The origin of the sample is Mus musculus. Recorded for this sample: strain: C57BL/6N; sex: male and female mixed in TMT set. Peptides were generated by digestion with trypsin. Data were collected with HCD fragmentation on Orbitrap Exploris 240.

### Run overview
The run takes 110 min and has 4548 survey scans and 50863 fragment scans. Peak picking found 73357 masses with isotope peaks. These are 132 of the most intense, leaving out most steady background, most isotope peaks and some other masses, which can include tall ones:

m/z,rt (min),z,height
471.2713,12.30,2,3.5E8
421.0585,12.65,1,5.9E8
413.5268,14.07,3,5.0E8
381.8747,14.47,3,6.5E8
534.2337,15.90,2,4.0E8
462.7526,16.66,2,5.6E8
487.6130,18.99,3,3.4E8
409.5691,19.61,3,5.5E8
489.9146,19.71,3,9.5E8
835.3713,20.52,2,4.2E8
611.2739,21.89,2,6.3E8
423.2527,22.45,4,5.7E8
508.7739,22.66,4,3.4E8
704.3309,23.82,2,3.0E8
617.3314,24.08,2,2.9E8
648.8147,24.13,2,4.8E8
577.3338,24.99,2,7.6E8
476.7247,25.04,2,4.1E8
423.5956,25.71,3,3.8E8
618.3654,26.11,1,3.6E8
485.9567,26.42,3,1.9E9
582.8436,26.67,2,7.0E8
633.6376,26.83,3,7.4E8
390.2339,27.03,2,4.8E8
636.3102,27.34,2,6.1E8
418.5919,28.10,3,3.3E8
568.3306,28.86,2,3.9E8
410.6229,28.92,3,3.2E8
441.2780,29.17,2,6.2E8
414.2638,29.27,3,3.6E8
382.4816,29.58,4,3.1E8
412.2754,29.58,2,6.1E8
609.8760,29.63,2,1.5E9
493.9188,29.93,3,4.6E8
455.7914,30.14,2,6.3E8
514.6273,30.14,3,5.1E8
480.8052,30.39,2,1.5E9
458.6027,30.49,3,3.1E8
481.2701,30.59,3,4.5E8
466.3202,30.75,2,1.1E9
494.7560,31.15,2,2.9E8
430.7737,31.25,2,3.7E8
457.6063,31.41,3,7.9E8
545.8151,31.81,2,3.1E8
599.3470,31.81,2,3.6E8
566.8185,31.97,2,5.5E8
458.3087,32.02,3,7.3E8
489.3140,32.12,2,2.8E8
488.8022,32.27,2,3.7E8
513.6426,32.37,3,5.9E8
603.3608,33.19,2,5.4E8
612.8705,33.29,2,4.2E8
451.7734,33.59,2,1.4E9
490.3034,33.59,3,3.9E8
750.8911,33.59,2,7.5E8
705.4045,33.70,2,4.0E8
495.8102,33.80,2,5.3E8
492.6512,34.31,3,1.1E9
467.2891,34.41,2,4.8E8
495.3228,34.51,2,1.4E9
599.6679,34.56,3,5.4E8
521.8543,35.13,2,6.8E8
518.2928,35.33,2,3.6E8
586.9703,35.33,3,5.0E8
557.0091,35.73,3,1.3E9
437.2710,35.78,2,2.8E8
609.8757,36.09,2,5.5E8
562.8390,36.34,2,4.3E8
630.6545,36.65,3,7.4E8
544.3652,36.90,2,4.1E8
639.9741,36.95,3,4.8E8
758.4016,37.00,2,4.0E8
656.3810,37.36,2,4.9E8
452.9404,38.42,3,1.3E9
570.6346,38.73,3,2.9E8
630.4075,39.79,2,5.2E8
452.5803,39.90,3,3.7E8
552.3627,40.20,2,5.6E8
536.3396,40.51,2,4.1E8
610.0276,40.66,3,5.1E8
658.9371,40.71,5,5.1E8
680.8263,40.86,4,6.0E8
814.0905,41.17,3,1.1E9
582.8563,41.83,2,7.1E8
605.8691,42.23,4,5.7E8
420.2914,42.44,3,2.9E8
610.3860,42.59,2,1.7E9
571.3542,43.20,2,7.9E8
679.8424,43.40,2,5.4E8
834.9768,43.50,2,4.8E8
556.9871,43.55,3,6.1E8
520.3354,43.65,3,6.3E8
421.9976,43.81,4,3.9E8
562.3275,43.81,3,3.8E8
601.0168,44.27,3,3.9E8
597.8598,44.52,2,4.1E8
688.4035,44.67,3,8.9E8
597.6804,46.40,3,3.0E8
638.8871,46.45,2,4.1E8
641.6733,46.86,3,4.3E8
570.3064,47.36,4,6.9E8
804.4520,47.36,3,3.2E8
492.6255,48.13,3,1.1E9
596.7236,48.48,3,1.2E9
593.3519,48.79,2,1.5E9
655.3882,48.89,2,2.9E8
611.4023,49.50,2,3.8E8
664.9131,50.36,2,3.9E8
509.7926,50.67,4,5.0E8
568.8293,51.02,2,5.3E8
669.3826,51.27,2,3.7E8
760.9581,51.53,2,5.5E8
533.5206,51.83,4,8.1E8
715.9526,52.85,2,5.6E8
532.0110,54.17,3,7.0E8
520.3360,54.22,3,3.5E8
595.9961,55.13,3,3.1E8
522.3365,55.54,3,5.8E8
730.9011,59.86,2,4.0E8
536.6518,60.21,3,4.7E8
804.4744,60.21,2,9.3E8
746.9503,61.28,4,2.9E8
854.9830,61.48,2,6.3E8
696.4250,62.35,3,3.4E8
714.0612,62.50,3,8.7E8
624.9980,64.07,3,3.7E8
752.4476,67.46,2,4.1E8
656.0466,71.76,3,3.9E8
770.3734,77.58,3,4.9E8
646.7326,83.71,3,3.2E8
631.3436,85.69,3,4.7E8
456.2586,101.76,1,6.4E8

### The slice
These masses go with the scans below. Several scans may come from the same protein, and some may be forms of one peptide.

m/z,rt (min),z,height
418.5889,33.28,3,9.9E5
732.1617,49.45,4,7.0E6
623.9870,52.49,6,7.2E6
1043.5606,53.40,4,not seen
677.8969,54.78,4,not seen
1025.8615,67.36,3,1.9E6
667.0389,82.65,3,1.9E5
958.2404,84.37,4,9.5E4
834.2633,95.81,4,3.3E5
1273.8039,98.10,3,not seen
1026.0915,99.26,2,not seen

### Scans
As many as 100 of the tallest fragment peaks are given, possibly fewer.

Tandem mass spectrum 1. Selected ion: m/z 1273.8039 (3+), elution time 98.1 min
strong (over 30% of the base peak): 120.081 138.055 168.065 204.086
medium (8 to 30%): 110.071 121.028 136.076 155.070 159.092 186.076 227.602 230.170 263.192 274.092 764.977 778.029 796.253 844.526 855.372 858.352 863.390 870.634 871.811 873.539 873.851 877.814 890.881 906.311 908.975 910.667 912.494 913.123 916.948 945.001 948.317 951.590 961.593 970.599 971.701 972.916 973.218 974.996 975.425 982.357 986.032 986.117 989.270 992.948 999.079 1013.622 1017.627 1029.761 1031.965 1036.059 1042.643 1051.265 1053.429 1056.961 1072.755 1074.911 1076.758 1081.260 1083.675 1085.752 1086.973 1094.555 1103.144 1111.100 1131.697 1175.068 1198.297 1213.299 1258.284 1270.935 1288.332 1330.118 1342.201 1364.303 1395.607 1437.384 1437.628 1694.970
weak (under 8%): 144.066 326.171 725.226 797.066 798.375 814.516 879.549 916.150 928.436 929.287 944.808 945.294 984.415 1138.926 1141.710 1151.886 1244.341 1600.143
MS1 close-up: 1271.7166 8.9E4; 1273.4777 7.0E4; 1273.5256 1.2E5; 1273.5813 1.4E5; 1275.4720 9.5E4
Assignments: none
Ranking: no confident match

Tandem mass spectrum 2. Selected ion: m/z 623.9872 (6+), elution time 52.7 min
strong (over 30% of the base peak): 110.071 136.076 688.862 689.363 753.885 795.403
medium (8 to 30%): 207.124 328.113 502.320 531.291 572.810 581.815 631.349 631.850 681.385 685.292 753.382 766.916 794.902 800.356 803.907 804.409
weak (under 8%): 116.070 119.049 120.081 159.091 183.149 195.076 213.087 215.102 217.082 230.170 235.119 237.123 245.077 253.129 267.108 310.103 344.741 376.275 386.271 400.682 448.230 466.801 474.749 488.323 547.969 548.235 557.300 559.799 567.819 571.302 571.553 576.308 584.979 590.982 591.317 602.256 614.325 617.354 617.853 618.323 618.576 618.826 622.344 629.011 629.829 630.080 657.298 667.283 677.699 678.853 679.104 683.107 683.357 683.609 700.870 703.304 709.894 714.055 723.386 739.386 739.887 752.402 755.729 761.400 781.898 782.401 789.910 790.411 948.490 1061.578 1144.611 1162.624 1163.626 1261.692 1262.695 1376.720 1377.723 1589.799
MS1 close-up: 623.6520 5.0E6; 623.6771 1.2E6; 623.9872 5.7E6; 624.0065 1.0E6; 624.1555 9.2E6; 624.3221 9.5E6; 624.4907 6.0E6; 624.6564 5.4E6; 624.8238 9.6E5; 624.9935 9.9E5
Assignments: y1 +P at 116.07; y2 +H at 253.13; y5 +GYE at 602.26; y6 +T at 703.30; y7 +P at 800.36; y7 2+ at 400.68; b2 2+ +[TMT6plex]-TK[TMT6plex] at 344.74; b4 2+ +PF at 466.80; b5 2+ +A at 502.32; b8 2+ +WGD at 681.39; b9 2+ +G at 709.89; b10 2+ +N at 766.92; b11 3+ +H at 557.30; b12 3+ +T at 590.98; b14 3+ +LF at 677.70; b15 3+ +H at 723.39; b16 3+ +N at 761.40; y2-H2O at 235.12; y6-H2O at 685.29; int. NPHV at 448.23; int. PTGYE at 548.24; Imm-H at 110.07; Imm-F at 120.08; Imm-Y at 136.08; Imm-W at 159.09; tag ion at 230.17; b12 3+ iso1 at 591.32
Ranking:
* [TMT6plex]-TK[TMT6plex]PFAWGDGNHTLFHNPHVNPLPTGYEHP, 99%

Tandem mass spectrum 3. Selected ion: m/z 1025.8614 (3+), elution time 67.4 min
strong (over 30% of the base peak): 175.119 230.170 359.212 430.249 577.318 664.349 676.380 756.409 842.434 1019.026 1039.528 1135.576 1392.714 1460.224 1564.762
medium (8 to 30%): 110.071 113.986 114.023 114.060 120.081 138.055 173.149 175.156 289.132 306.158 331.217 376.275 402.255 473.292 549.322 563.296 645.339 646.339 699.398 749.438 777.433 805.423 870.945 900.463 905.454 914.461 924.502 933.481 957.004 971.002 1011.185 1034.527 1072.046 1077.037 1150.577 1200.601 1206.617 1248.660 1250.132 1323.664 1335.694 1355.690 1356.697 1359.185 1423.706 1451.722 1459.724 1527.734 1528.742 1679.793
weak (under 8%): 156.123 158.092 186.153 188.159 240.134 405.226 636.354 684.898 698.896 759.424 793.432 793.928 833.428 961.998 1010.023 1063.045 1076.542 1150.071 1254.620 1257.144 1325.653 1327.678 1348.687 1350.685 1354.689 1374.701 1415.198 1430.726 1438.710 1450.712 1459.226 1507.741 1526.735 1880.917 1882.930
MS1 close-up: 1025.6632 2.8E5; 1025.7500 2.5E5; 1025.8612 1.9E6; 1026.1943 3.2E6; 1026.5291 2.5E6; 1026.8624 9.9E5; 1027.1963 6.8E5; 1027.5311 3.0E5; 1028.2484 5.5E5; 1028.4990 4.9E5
Assignments: y1 +R at 175.12; y2 +M at 306.16; y3 +V at 405.23; y5 +GT at 563.30; y6 +L at 676.38; y7 +E at 805.42; y8 +Q at 933.48; y9 +T at 1034.53; y10 +T at 1135.58; y11 +I at 1248.66; y12 +S at 1335.69; y13 +G at 1392.71; y14 +D at 1507.74; y15 +G at 1564.76; y16 +D at 1679.79; y17 2+ +K[TMT6plex] at 1019.03; y18 2+ +D at 1076.54; y19 2+ +F at 1150.07; y20 2+ +L at 1206.62; y21 2+ +S at 1250.13; y22 2+ +F at 1323.66; y23 2+ +A at 1359.19; b1 +[TMT6plex]-E at 359.21; b2 +A at 430.25; b3 +F at 577.32; b4 +S at 664.35; b5 +L at 777.43; b6 +F at 924.50; b7 +D at 1039.53; b8 2+ +K[TMT6plex] at 698.90; b9 2+ +D at 756.41; b11 2+ +GD at 842.43; b12 2+ +G at 870.95; b13 2+ +S at 914.46; b14 2+ +I at 971.00; b16 2+ +TT at 1072.05; b18 2+ +QE at 1200.60; b19 2+ +L at 1257.14; y1-NH3 at 158.09; y2-NH3 at 289.13; y13-H2O at 1374.70; y17-H2O 2+ at 1010.02; b4-H2O at 646.34; b5-H2O at 759.42; b11-H2O 2+ at 833.43; b13-H2O 2+ at 905.45; b14-H2O 2+ at 962.00; b16-H2O 2+ at 1063.05; a1 at 331.22; a2 at 402.26; a3 at 549.32; a4 at 636.35; a5 at 749.44; int. DK[TMT6plex] at 473.29; int. DK[TMT6plex]DG at 645.34; Imm-F at 120.08; tag ion at 230.17; b8 2+ iso1 at 699.40; y18 2+ iso1 at 1077.04; y19 2+ iso1 at 1150.58
Ranking:
* [TMT6plex]-EAFSLFDK[TMT6plex]DGDGSITTQELGTVMR, 99%

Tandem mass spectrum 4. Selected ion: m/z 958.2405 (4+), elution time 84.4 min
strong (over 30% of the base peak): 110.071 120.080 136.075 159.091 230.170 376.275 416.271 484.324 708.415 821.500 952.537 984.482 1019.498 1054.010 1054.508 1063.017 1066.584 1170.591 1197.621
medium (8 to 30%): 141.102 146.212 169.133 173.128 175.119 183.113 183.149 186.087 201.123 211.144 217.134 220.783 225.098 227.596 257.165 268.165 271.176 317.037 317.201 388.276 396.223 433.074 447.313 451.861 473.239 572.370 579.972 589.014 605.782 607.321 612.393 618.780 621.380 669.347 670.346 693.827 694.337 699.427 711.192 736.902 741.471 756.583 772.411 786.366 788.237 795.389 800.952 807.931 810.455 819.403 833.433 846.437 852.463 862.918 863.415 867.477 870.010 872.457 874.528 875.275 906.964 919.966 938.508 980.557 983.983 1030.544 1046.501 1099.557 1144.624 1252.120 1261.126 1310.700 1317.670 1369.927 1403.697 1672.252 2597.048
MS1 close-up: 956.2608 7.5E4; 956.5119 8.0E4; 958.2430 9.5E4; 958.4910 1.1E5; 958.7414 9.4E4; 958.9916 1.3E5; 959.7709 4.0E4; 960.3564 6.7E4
Assignments: y1 +R at 175.12; y4 +PVI at 484.32; y5 +H at 621.38; y6 +S at 708.42; y7 +L at 821.50; y8 +M at 952.54; y9 +N at 1066.58; y10 +M at 1197.62; y11 +L at 1310.70; y24 3+ at 872.46; b1 +[TMT6plex]-S at 317.20; b2 +V at 416.27; b4 +PV at 612.39; b5 +S at 699.43; b13 at 1403.70; b15 2+ +PH at 819.40; b16 2+ +S at 862.92; b18 2+ +LE at 983.98; b19 2+ +A at 1019.50; b20 2+ +S at 1063.02; y2-NH3 at 271.18; b20-H2O 2+ at 1054.01; b24-NH3 2+ at 1252.12; a2 at 388.28; int. PLG at 268.17; int. PLGQ at 396.22; Imm-H at 110.07; tag ion at 230.17; b16 2+ iso1 at 863.42; b18 2+ iso1 at 984.48; b20-H2O 2+ iso1 at 1054.51
Ranking:
* [TMT6plex]-SVPVSSGGEGETSPHSLEASPLGQLMNMLSHPVIR, 99%

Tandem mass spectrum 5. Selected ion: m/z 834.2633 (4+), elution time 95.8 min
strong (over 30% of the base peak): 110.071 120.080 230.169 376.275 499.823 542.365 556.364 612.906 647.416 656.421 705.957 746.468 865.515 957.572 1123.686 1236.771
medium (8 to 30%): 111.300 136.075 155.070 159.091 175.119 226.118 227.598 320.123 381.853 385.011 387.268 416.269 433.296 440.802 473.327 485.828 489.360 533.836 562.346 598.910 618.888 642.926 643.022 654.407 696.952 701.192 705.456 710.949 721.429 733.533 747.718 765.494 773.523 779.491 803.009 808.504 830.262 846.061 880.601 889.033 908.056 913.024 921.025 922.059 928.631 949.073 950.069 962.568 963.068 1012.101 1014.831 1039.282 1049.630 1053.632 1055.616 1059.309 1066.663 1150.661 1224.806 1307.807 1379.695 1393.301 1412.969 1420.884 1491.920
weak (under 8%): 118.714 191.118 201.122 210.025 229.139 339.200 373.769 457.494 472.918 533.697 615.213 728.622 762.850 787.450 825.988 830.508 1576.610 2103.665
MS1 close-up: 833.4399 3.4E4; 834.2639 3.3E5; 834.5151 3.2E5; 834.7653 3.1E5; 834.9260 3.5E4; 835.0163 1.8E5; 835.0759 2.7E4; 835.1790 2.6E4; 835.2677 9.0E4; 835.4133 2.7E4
Assignments: y1 +K[TMT6plex] at 376.28; y2 +K[TMT6plex] at 733.53; y3 +F at 880.60; y3 2+ at 440.80; y5 +GE at 1066.66; y5 2+ at 533.84; y6 +G at 1123.69; y6 2+ at 562.35; y7 +I at 1236.77; y7 2+ at 618.89; y8 +A at 1307.81; y8 2+ at 654.41; y9 +L at 1420.88; y9 2+ at 710.95; y10 +A at 1491.92; y10 2+ at 746.47; y11 2+ +I at 803.01; y13 2+ +GD at 889.03; y14 2+ +F at 962.57; y15 2+ +V at 1012.10; y16 2+ +S at 1055.62; b2 +[TMT6plex]-SV at 416.27; b3 +K[TMT6plex] at 773.52; b3 2+ at 387.27; b5 2+ +PQ at 499.82; b6 2+ +I at 556.36; b7 +L at 1224.81; b7 2+ at 612.91; b8 2+ +S at 656.42; b9 2+ +V at 705.96; b10 2+ +F at 779.49; b12 2+ +GD at 865.52; b13 2+ +I at 922.06; b14 2+ +A at 957.57; b16 2+ +LA at 1049.63; b8-H2O 2+ at 647.42; b9-H2O 2+ at 696.95; int. LS at 201.12; int. PQ at 226.12; int. FGD at 320.12; int. PQI at 339.20; Imm-F at 120.08; tag ion at 230.17; y14 2+ iso1 at 963.07
Ranking:
* [TMT6plex]-SVK[TMT6plex]PQILSVFGDIALAIGGEFK[TMT6plex]K[TMT6plex], 99%

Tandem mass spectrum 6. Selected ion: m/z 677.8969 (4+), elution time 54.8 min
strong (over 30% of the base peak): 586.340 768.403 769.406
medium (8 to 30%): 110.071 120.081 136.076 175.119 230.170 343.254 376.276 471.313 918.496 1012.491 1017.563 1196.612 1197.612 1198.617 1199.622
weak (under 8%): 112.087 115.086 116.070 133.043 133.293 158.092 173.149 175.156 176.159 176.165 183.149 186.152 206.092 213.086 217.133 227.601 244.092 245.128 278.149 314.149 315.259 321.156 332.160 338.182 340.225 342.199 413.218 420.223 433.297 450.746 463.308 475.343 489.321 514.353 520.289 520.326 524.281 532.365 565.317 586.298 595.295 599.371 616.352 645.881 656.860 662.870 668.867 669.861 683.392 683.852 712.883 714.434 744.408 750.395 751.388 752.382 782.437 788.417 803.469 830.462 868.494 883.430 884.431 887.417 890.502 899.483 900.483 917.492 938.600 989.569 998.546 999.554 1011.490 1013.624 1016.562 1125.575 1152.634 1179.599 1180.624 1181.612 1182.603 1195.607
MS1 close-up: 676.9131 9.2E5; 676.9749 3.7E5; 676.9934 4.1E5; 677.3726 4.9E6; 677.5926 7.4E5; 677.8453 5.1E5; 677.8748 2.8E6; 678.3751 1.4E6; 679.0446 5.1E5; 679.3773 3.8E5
Assignments: y1 +K[TMT6plex] at 376.28; b1 +[TMT6plex]-L at 343.25; b3 +EN at 586.34; b4 +P at 683.39; a1 at 315.26; Imm-H at 110.07; Imm-R-NH3 at 112.09; tag ion at 230.17
Ranking:
* [TMT6plex]-LENPESSNVILEQK[TMT6plex]HRK[TMT6plex], 75%
Probably mixed in: [TMT6plex]-LQDPFSVYR/2 at m/z 677.37, with y1 at 175.12; y2 at 338.18; b2 at 471.31; y4 at 524.28; y6 at 768.40; b5 at 830.46; y7 at 883.43; b6 at 917.49; y8 at 1011.49; b7 at 1016.56

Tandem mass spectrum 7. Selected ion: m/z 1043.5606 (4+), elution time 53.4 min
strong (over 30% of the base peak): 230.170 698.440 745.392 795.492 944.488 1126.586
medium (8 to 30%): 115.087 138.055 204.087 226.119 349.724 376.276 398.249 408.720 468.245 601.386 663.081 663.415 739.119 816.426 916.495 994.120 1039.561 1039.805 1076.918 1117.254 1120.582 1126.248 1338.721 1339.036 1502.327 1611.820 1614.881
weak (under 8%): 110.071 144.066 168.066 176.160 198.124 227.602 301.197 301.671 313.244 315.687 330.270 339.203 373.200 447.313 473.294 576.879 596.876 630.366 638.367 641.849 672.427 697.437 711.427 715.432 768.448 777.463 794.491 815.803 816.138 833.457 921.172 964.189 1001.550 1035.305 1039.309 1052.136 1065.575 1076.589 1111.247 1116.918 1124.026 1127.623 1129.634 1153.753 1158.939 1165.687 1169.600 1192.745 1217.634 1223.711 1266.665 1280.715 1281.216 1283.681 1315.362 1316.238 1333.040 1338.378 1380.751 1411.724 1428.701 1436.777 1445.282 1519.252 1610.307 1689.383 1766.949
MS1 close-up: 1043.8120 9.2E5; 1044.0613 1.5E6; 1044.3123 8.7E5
Assignments: y1 +K[TMT6plex] at 376.28; y3 +PQ at 601.39; y3 2+ at 301.20; y4 +P at 698.44; y4 2+ at 349.72; y5 +P at 795.49; y5 2+ at 398.25; y6 2+ +K[TMT6plex] at 576.88; y8 2+ +NY at 715.43; y11 2+ +SK[TMT6plex]L at 994.12; y11 3+ at 663.08; y13 3+ +LD at 739.12; y14 2+ +D at 1165.69; y14 3+ at 777.46; y15 3+ +D at 815.80; y16 2+ +D at 1280.72; y17 2+ +A at 1316.24; y18 2+ +E at 1380.75; y19 2+ +E at 1445.28; y20 3+ +L at 1001.55; y22 3+ +PQ at 1076.59; b1 +[Acetyl]-T at 144.07; b3 +EK[TMT6plex] at 630.37; b3 2+ at 315.69; b4 +D at 745.39; b4 2+ at 373.20; b5 +A at 816.43; b5 2+ at 408.72; b6 +Q at 944.49; b8 +PQ at 1169.60; b9 2+ +L at 641.85; b10 +E at 1411.72; b12 +EA at 1611.82; b21 2+ at 1428.70; b23 3+ +YK[TMT6plex] at 1126.25; a6 at 916.50; precursor-NH3 4+ at 1039.31; int. QP-CO at 198.12; int. QP at 226.12; int. PQL at 339.20; int. PQLE at 468.25; int. K[TMT6plex]D at 473.29; int. SK[TMT6plex]LN at 672.43; tag ion at 230.17; y11 3+ iso1 at 663.42; y15 3+ iso1 at 816.14; precursor-NH3 4+ iso1 at 1039.56; precursor-NH3 4+ iso2 at 1039.81; b23 3+ iso1 at 1126.59; y16 2+ iso1 at 1281.22
Ranking:
* [Acetyl]-TEK[TMT6plex]DAQPQLEEADDDLDSK[TMT6plex]LNYK[TMT6plex]PPPQK[TMT6plex], 99%

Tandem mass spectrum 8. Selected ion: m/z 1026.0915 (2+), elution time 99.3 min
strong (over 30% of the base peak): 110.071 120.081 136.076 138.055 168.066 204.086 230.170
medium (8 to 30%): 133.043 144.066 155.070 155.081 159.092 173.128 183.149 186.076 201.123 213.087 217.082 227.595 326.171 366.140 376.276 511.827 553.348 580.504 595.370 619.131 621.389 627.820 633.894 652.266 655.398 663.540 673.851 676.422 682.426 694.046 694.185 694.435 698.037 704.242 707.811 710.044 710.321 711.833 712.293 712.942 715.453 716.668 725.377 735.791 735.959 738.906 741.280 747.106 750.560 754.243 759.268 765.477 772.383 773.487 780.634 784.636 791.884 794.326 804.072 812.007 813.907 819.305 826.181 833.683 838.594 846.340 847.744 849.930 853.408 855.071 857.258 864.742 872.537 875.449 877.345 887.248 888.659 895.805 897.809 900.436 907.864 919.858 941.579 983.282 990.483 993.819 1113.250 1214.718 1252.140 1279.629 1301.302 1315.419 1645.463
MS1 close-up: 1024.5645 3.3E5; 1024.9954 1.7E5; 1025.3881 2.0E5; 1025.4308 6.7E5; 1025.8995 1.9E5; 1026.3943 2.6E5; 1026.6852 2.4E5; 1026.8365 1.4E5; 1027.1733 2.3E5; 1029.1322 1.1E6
Assignments: none
Ranking: no peptide assigned

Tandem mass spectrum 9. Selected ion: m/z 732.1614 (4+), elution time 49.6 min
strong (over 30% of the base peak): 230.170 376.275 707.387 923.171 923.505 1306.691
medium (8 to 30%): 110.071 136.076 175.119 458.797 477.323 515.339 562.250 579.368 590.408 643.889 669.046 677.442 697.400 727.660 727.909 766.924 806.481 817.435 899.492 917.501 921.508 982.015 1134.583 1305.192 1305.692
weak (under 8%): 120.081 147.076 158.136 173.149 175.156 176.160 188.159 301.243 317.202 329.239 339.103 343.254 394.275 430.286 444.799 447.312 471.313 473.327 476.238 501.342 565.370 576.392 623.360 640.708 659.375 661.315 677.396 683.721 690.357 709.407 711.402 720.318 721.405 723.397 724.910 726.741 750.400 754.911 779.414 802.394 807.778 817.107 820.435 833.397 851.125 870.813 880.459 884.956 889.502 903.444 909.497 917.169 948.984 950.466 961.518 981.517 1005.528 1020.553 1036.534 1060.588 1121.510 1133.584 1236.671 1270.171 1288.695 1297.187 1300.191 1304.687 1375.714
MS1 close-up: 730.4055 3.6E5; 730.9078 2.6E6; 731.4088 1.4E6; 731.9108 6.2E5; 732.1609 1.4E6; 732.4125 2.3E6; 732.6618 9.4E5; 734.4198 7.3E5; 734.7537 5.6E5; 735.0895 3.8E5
Assignments: y1 +K[TMT6plex] at 376.28; y2 +T at 477.32; y3 +L at 590.41; y4 +S at 677.44; y5 +E at 806.48; y6 +D at 921.51; y7 +D at 1036.53; y8 2+ +K[TMT6plex] at 697.40; y9 2+ +D at 754.91; y10 2+ +M at 820.44; y11 2+ +E at 884.96; y12 2+ +Q at 948.98; y13 2+ +L at 1005.53; b1 +[TMT6plex]-S at 317.20; b2 +L at 430.29; b3 2+ +K[TMT6plex] at 394.28; b4 2+ +E at 458.80; b5 2+ +L at 515.34; b6 2+ +Q at 579.37; b7 2+ +E at 643.89; b8 2+ +M at 709.41; b9 2+ +D at 766.92; b11 3+ +K[TMT6plex]D at 669.05; b12 2+ +D at 1060.59; b12 3+ at 707.39; b13 3+ +E at 750.40; b14 3+ +S at 779.41; b15 3+ +L at 817.11; precursor-H2O 4+ at 727.66; precursor-NH3 4+ at 727.91; tag ion at 230.17; b15 3+ iso1 at 817.44
Ranking:
* [TMT6plex]-SLK[TMT6plex]ELQEMDK[TMT6plex]DDESLTK[TMT6plex], 99%

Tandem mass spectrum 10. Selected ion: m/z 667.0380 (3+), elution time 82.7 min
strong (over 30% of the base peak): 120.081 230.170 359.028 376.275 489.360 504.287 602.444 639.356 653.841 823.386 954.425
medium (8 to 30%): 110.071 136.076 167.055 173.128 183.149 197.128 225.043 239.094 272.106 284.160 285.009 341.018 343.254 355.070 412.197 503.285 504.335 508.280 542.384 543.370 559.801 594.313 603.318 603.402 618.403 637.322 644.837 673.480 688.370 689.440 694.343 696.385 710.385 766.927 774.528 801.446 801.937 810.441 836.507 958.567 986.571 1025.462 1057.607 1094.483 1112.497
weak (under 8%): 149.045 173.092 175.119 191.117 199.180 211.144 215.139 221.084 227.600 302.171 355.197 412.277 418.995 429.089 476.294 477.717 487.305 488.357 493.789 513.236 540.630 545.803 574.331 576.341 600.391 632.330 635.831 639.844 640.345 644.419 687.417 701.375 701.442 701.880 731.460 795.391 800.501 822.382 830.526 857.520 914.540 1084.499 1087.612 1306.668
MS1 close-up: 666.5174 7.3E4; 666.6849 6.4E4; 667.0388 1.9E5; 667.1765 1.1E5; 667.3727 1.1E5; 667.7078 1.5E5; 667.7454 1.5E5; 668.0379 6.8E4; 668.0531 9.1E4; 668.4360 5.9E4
Assignments: y1 +K[TMT6plex] at 376.28; y2 +L at 489.36; y3 +I at 602.44; y4 +A at 673.48; y5 +T at 774.53; b2 +[TMT6plex]-MF at 508.28; b3 +E at 637.32; b4 +G at 694.34; b5 +E at 823.39; b6 +M at 954.43; b7 +A at 1025.46; b8 +S at 1112.50; b8-H2O at 1094.48; a5 at 795.39; a8 at 1084.50; int. SLT-H2O at 284.16; int. SLT at 302.17; Imm-F at 120.08; tag ion at 230.17
Ranking:
* [TMT6plex]-MFEGEMASLTAILK[TMT6plex], 99%

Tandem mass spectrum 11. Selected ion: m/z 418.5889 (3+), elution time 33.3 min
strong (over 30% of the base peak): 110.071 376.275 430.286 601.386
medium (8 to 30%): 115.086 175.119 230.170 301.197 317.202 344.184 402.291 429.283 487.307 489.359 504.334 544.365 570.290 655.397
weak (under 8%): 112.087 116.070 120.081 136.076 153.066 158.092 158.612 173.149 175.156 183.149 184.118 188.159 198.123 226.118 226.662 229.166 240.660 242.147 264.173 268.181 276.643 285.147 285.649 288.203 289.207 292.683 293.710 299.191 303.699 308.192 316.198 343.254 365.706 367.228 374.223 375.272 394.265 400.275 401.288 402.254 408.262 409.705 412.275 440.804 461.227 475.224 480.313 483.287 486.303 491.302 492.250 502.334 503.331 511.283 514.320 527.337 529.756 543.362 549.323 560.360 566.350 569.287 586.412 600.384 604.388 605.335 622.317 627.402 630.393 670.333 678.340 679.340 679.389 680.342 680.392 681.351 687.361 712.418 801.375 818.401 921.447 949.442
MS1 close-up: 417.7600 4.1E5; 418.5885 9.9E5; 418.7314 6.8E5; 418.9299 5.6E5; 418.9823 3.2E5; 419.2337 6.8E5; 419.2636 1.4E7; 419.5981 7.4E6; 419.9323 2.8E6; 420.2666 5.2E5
Assignments: y1 +R at 175.12; y2 +L at 288.20; y3 +L at 401.29; y4 +T at 502.33; y5 +Q at 630.39; b1 +[TMT6plex]-S at 317.20; b2 +G at 374.22; b3 +H at 511.28; y1-NH3 at 158.09; a1 at 289.21; a3 at 483.29; Imm-H at 110.07; Imm-R-NH3 at 112.09; tag ion at 230.17
Ranking:
* [TMT6plex]-SGHIQTLLR, 90%

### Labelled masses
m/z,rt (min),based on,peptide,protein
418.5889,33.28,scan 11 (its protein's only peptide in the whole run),[TMT6plex]-SGHIQTLLR,Tmed5 (rests on one peptide)
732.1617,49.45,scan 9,[TMT6plex]-SLK[TMT6plex]ELQEMDK[TMT6plex]DDESLTK[TMT6plex],Arhgdib
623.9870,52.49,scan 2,[TMT6plex]-TK[TMT6plex]PFAWGDGNHTLFHNPHVNPLPTGYEHP,Cox6a2
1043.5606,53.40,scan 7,[Acetyl]-TEK[TMT6plex]DAQPQLEEADDDLDSK[TMT6plex]LNYK[TMT6plex]PPPQK[TMT6plex],Arhgdib
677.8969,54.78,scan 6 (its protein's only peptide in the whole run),[TMT6plex]-LENPESSNVILEQK[TMT6plex]HRK[TMT6plex] (uncertain),"Zfp69, if the peptide is right (rests on one peptide)"
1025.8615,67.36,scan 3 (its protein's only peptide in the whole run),[TMT6plex]-EAFSLFDK[TMT6plex]DGDGSITTQELGTVMR,Calml3 (rests on one peptide)
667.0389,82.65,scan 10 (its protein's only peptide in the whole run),[TMT6plex]-MFEGEMASLTAILK[TMT6plex],Fn3krp (rests on one peptide)
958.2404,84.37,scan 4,[TMT6plex]-SVPVSSGGEGETSPHSLEASPLGQLMNMLSHPVIR,Huwe1
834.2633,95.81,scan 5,[TMT6plex]-SVK[TMT6plex]PQILSVFGDIALAIGGEFK[TMT6plex]K[TMT6plex],Kpnb1
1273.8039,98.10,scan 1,unlabelled,-
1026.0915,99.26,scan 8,unlabelled,-

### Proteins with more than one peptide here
- Scans 7 and 9: 2 peptides of Rho GDP-dissociation inhibitor 2 (Arhgdib, Q61599). These scans cover residues 2-46 of its 200 residues.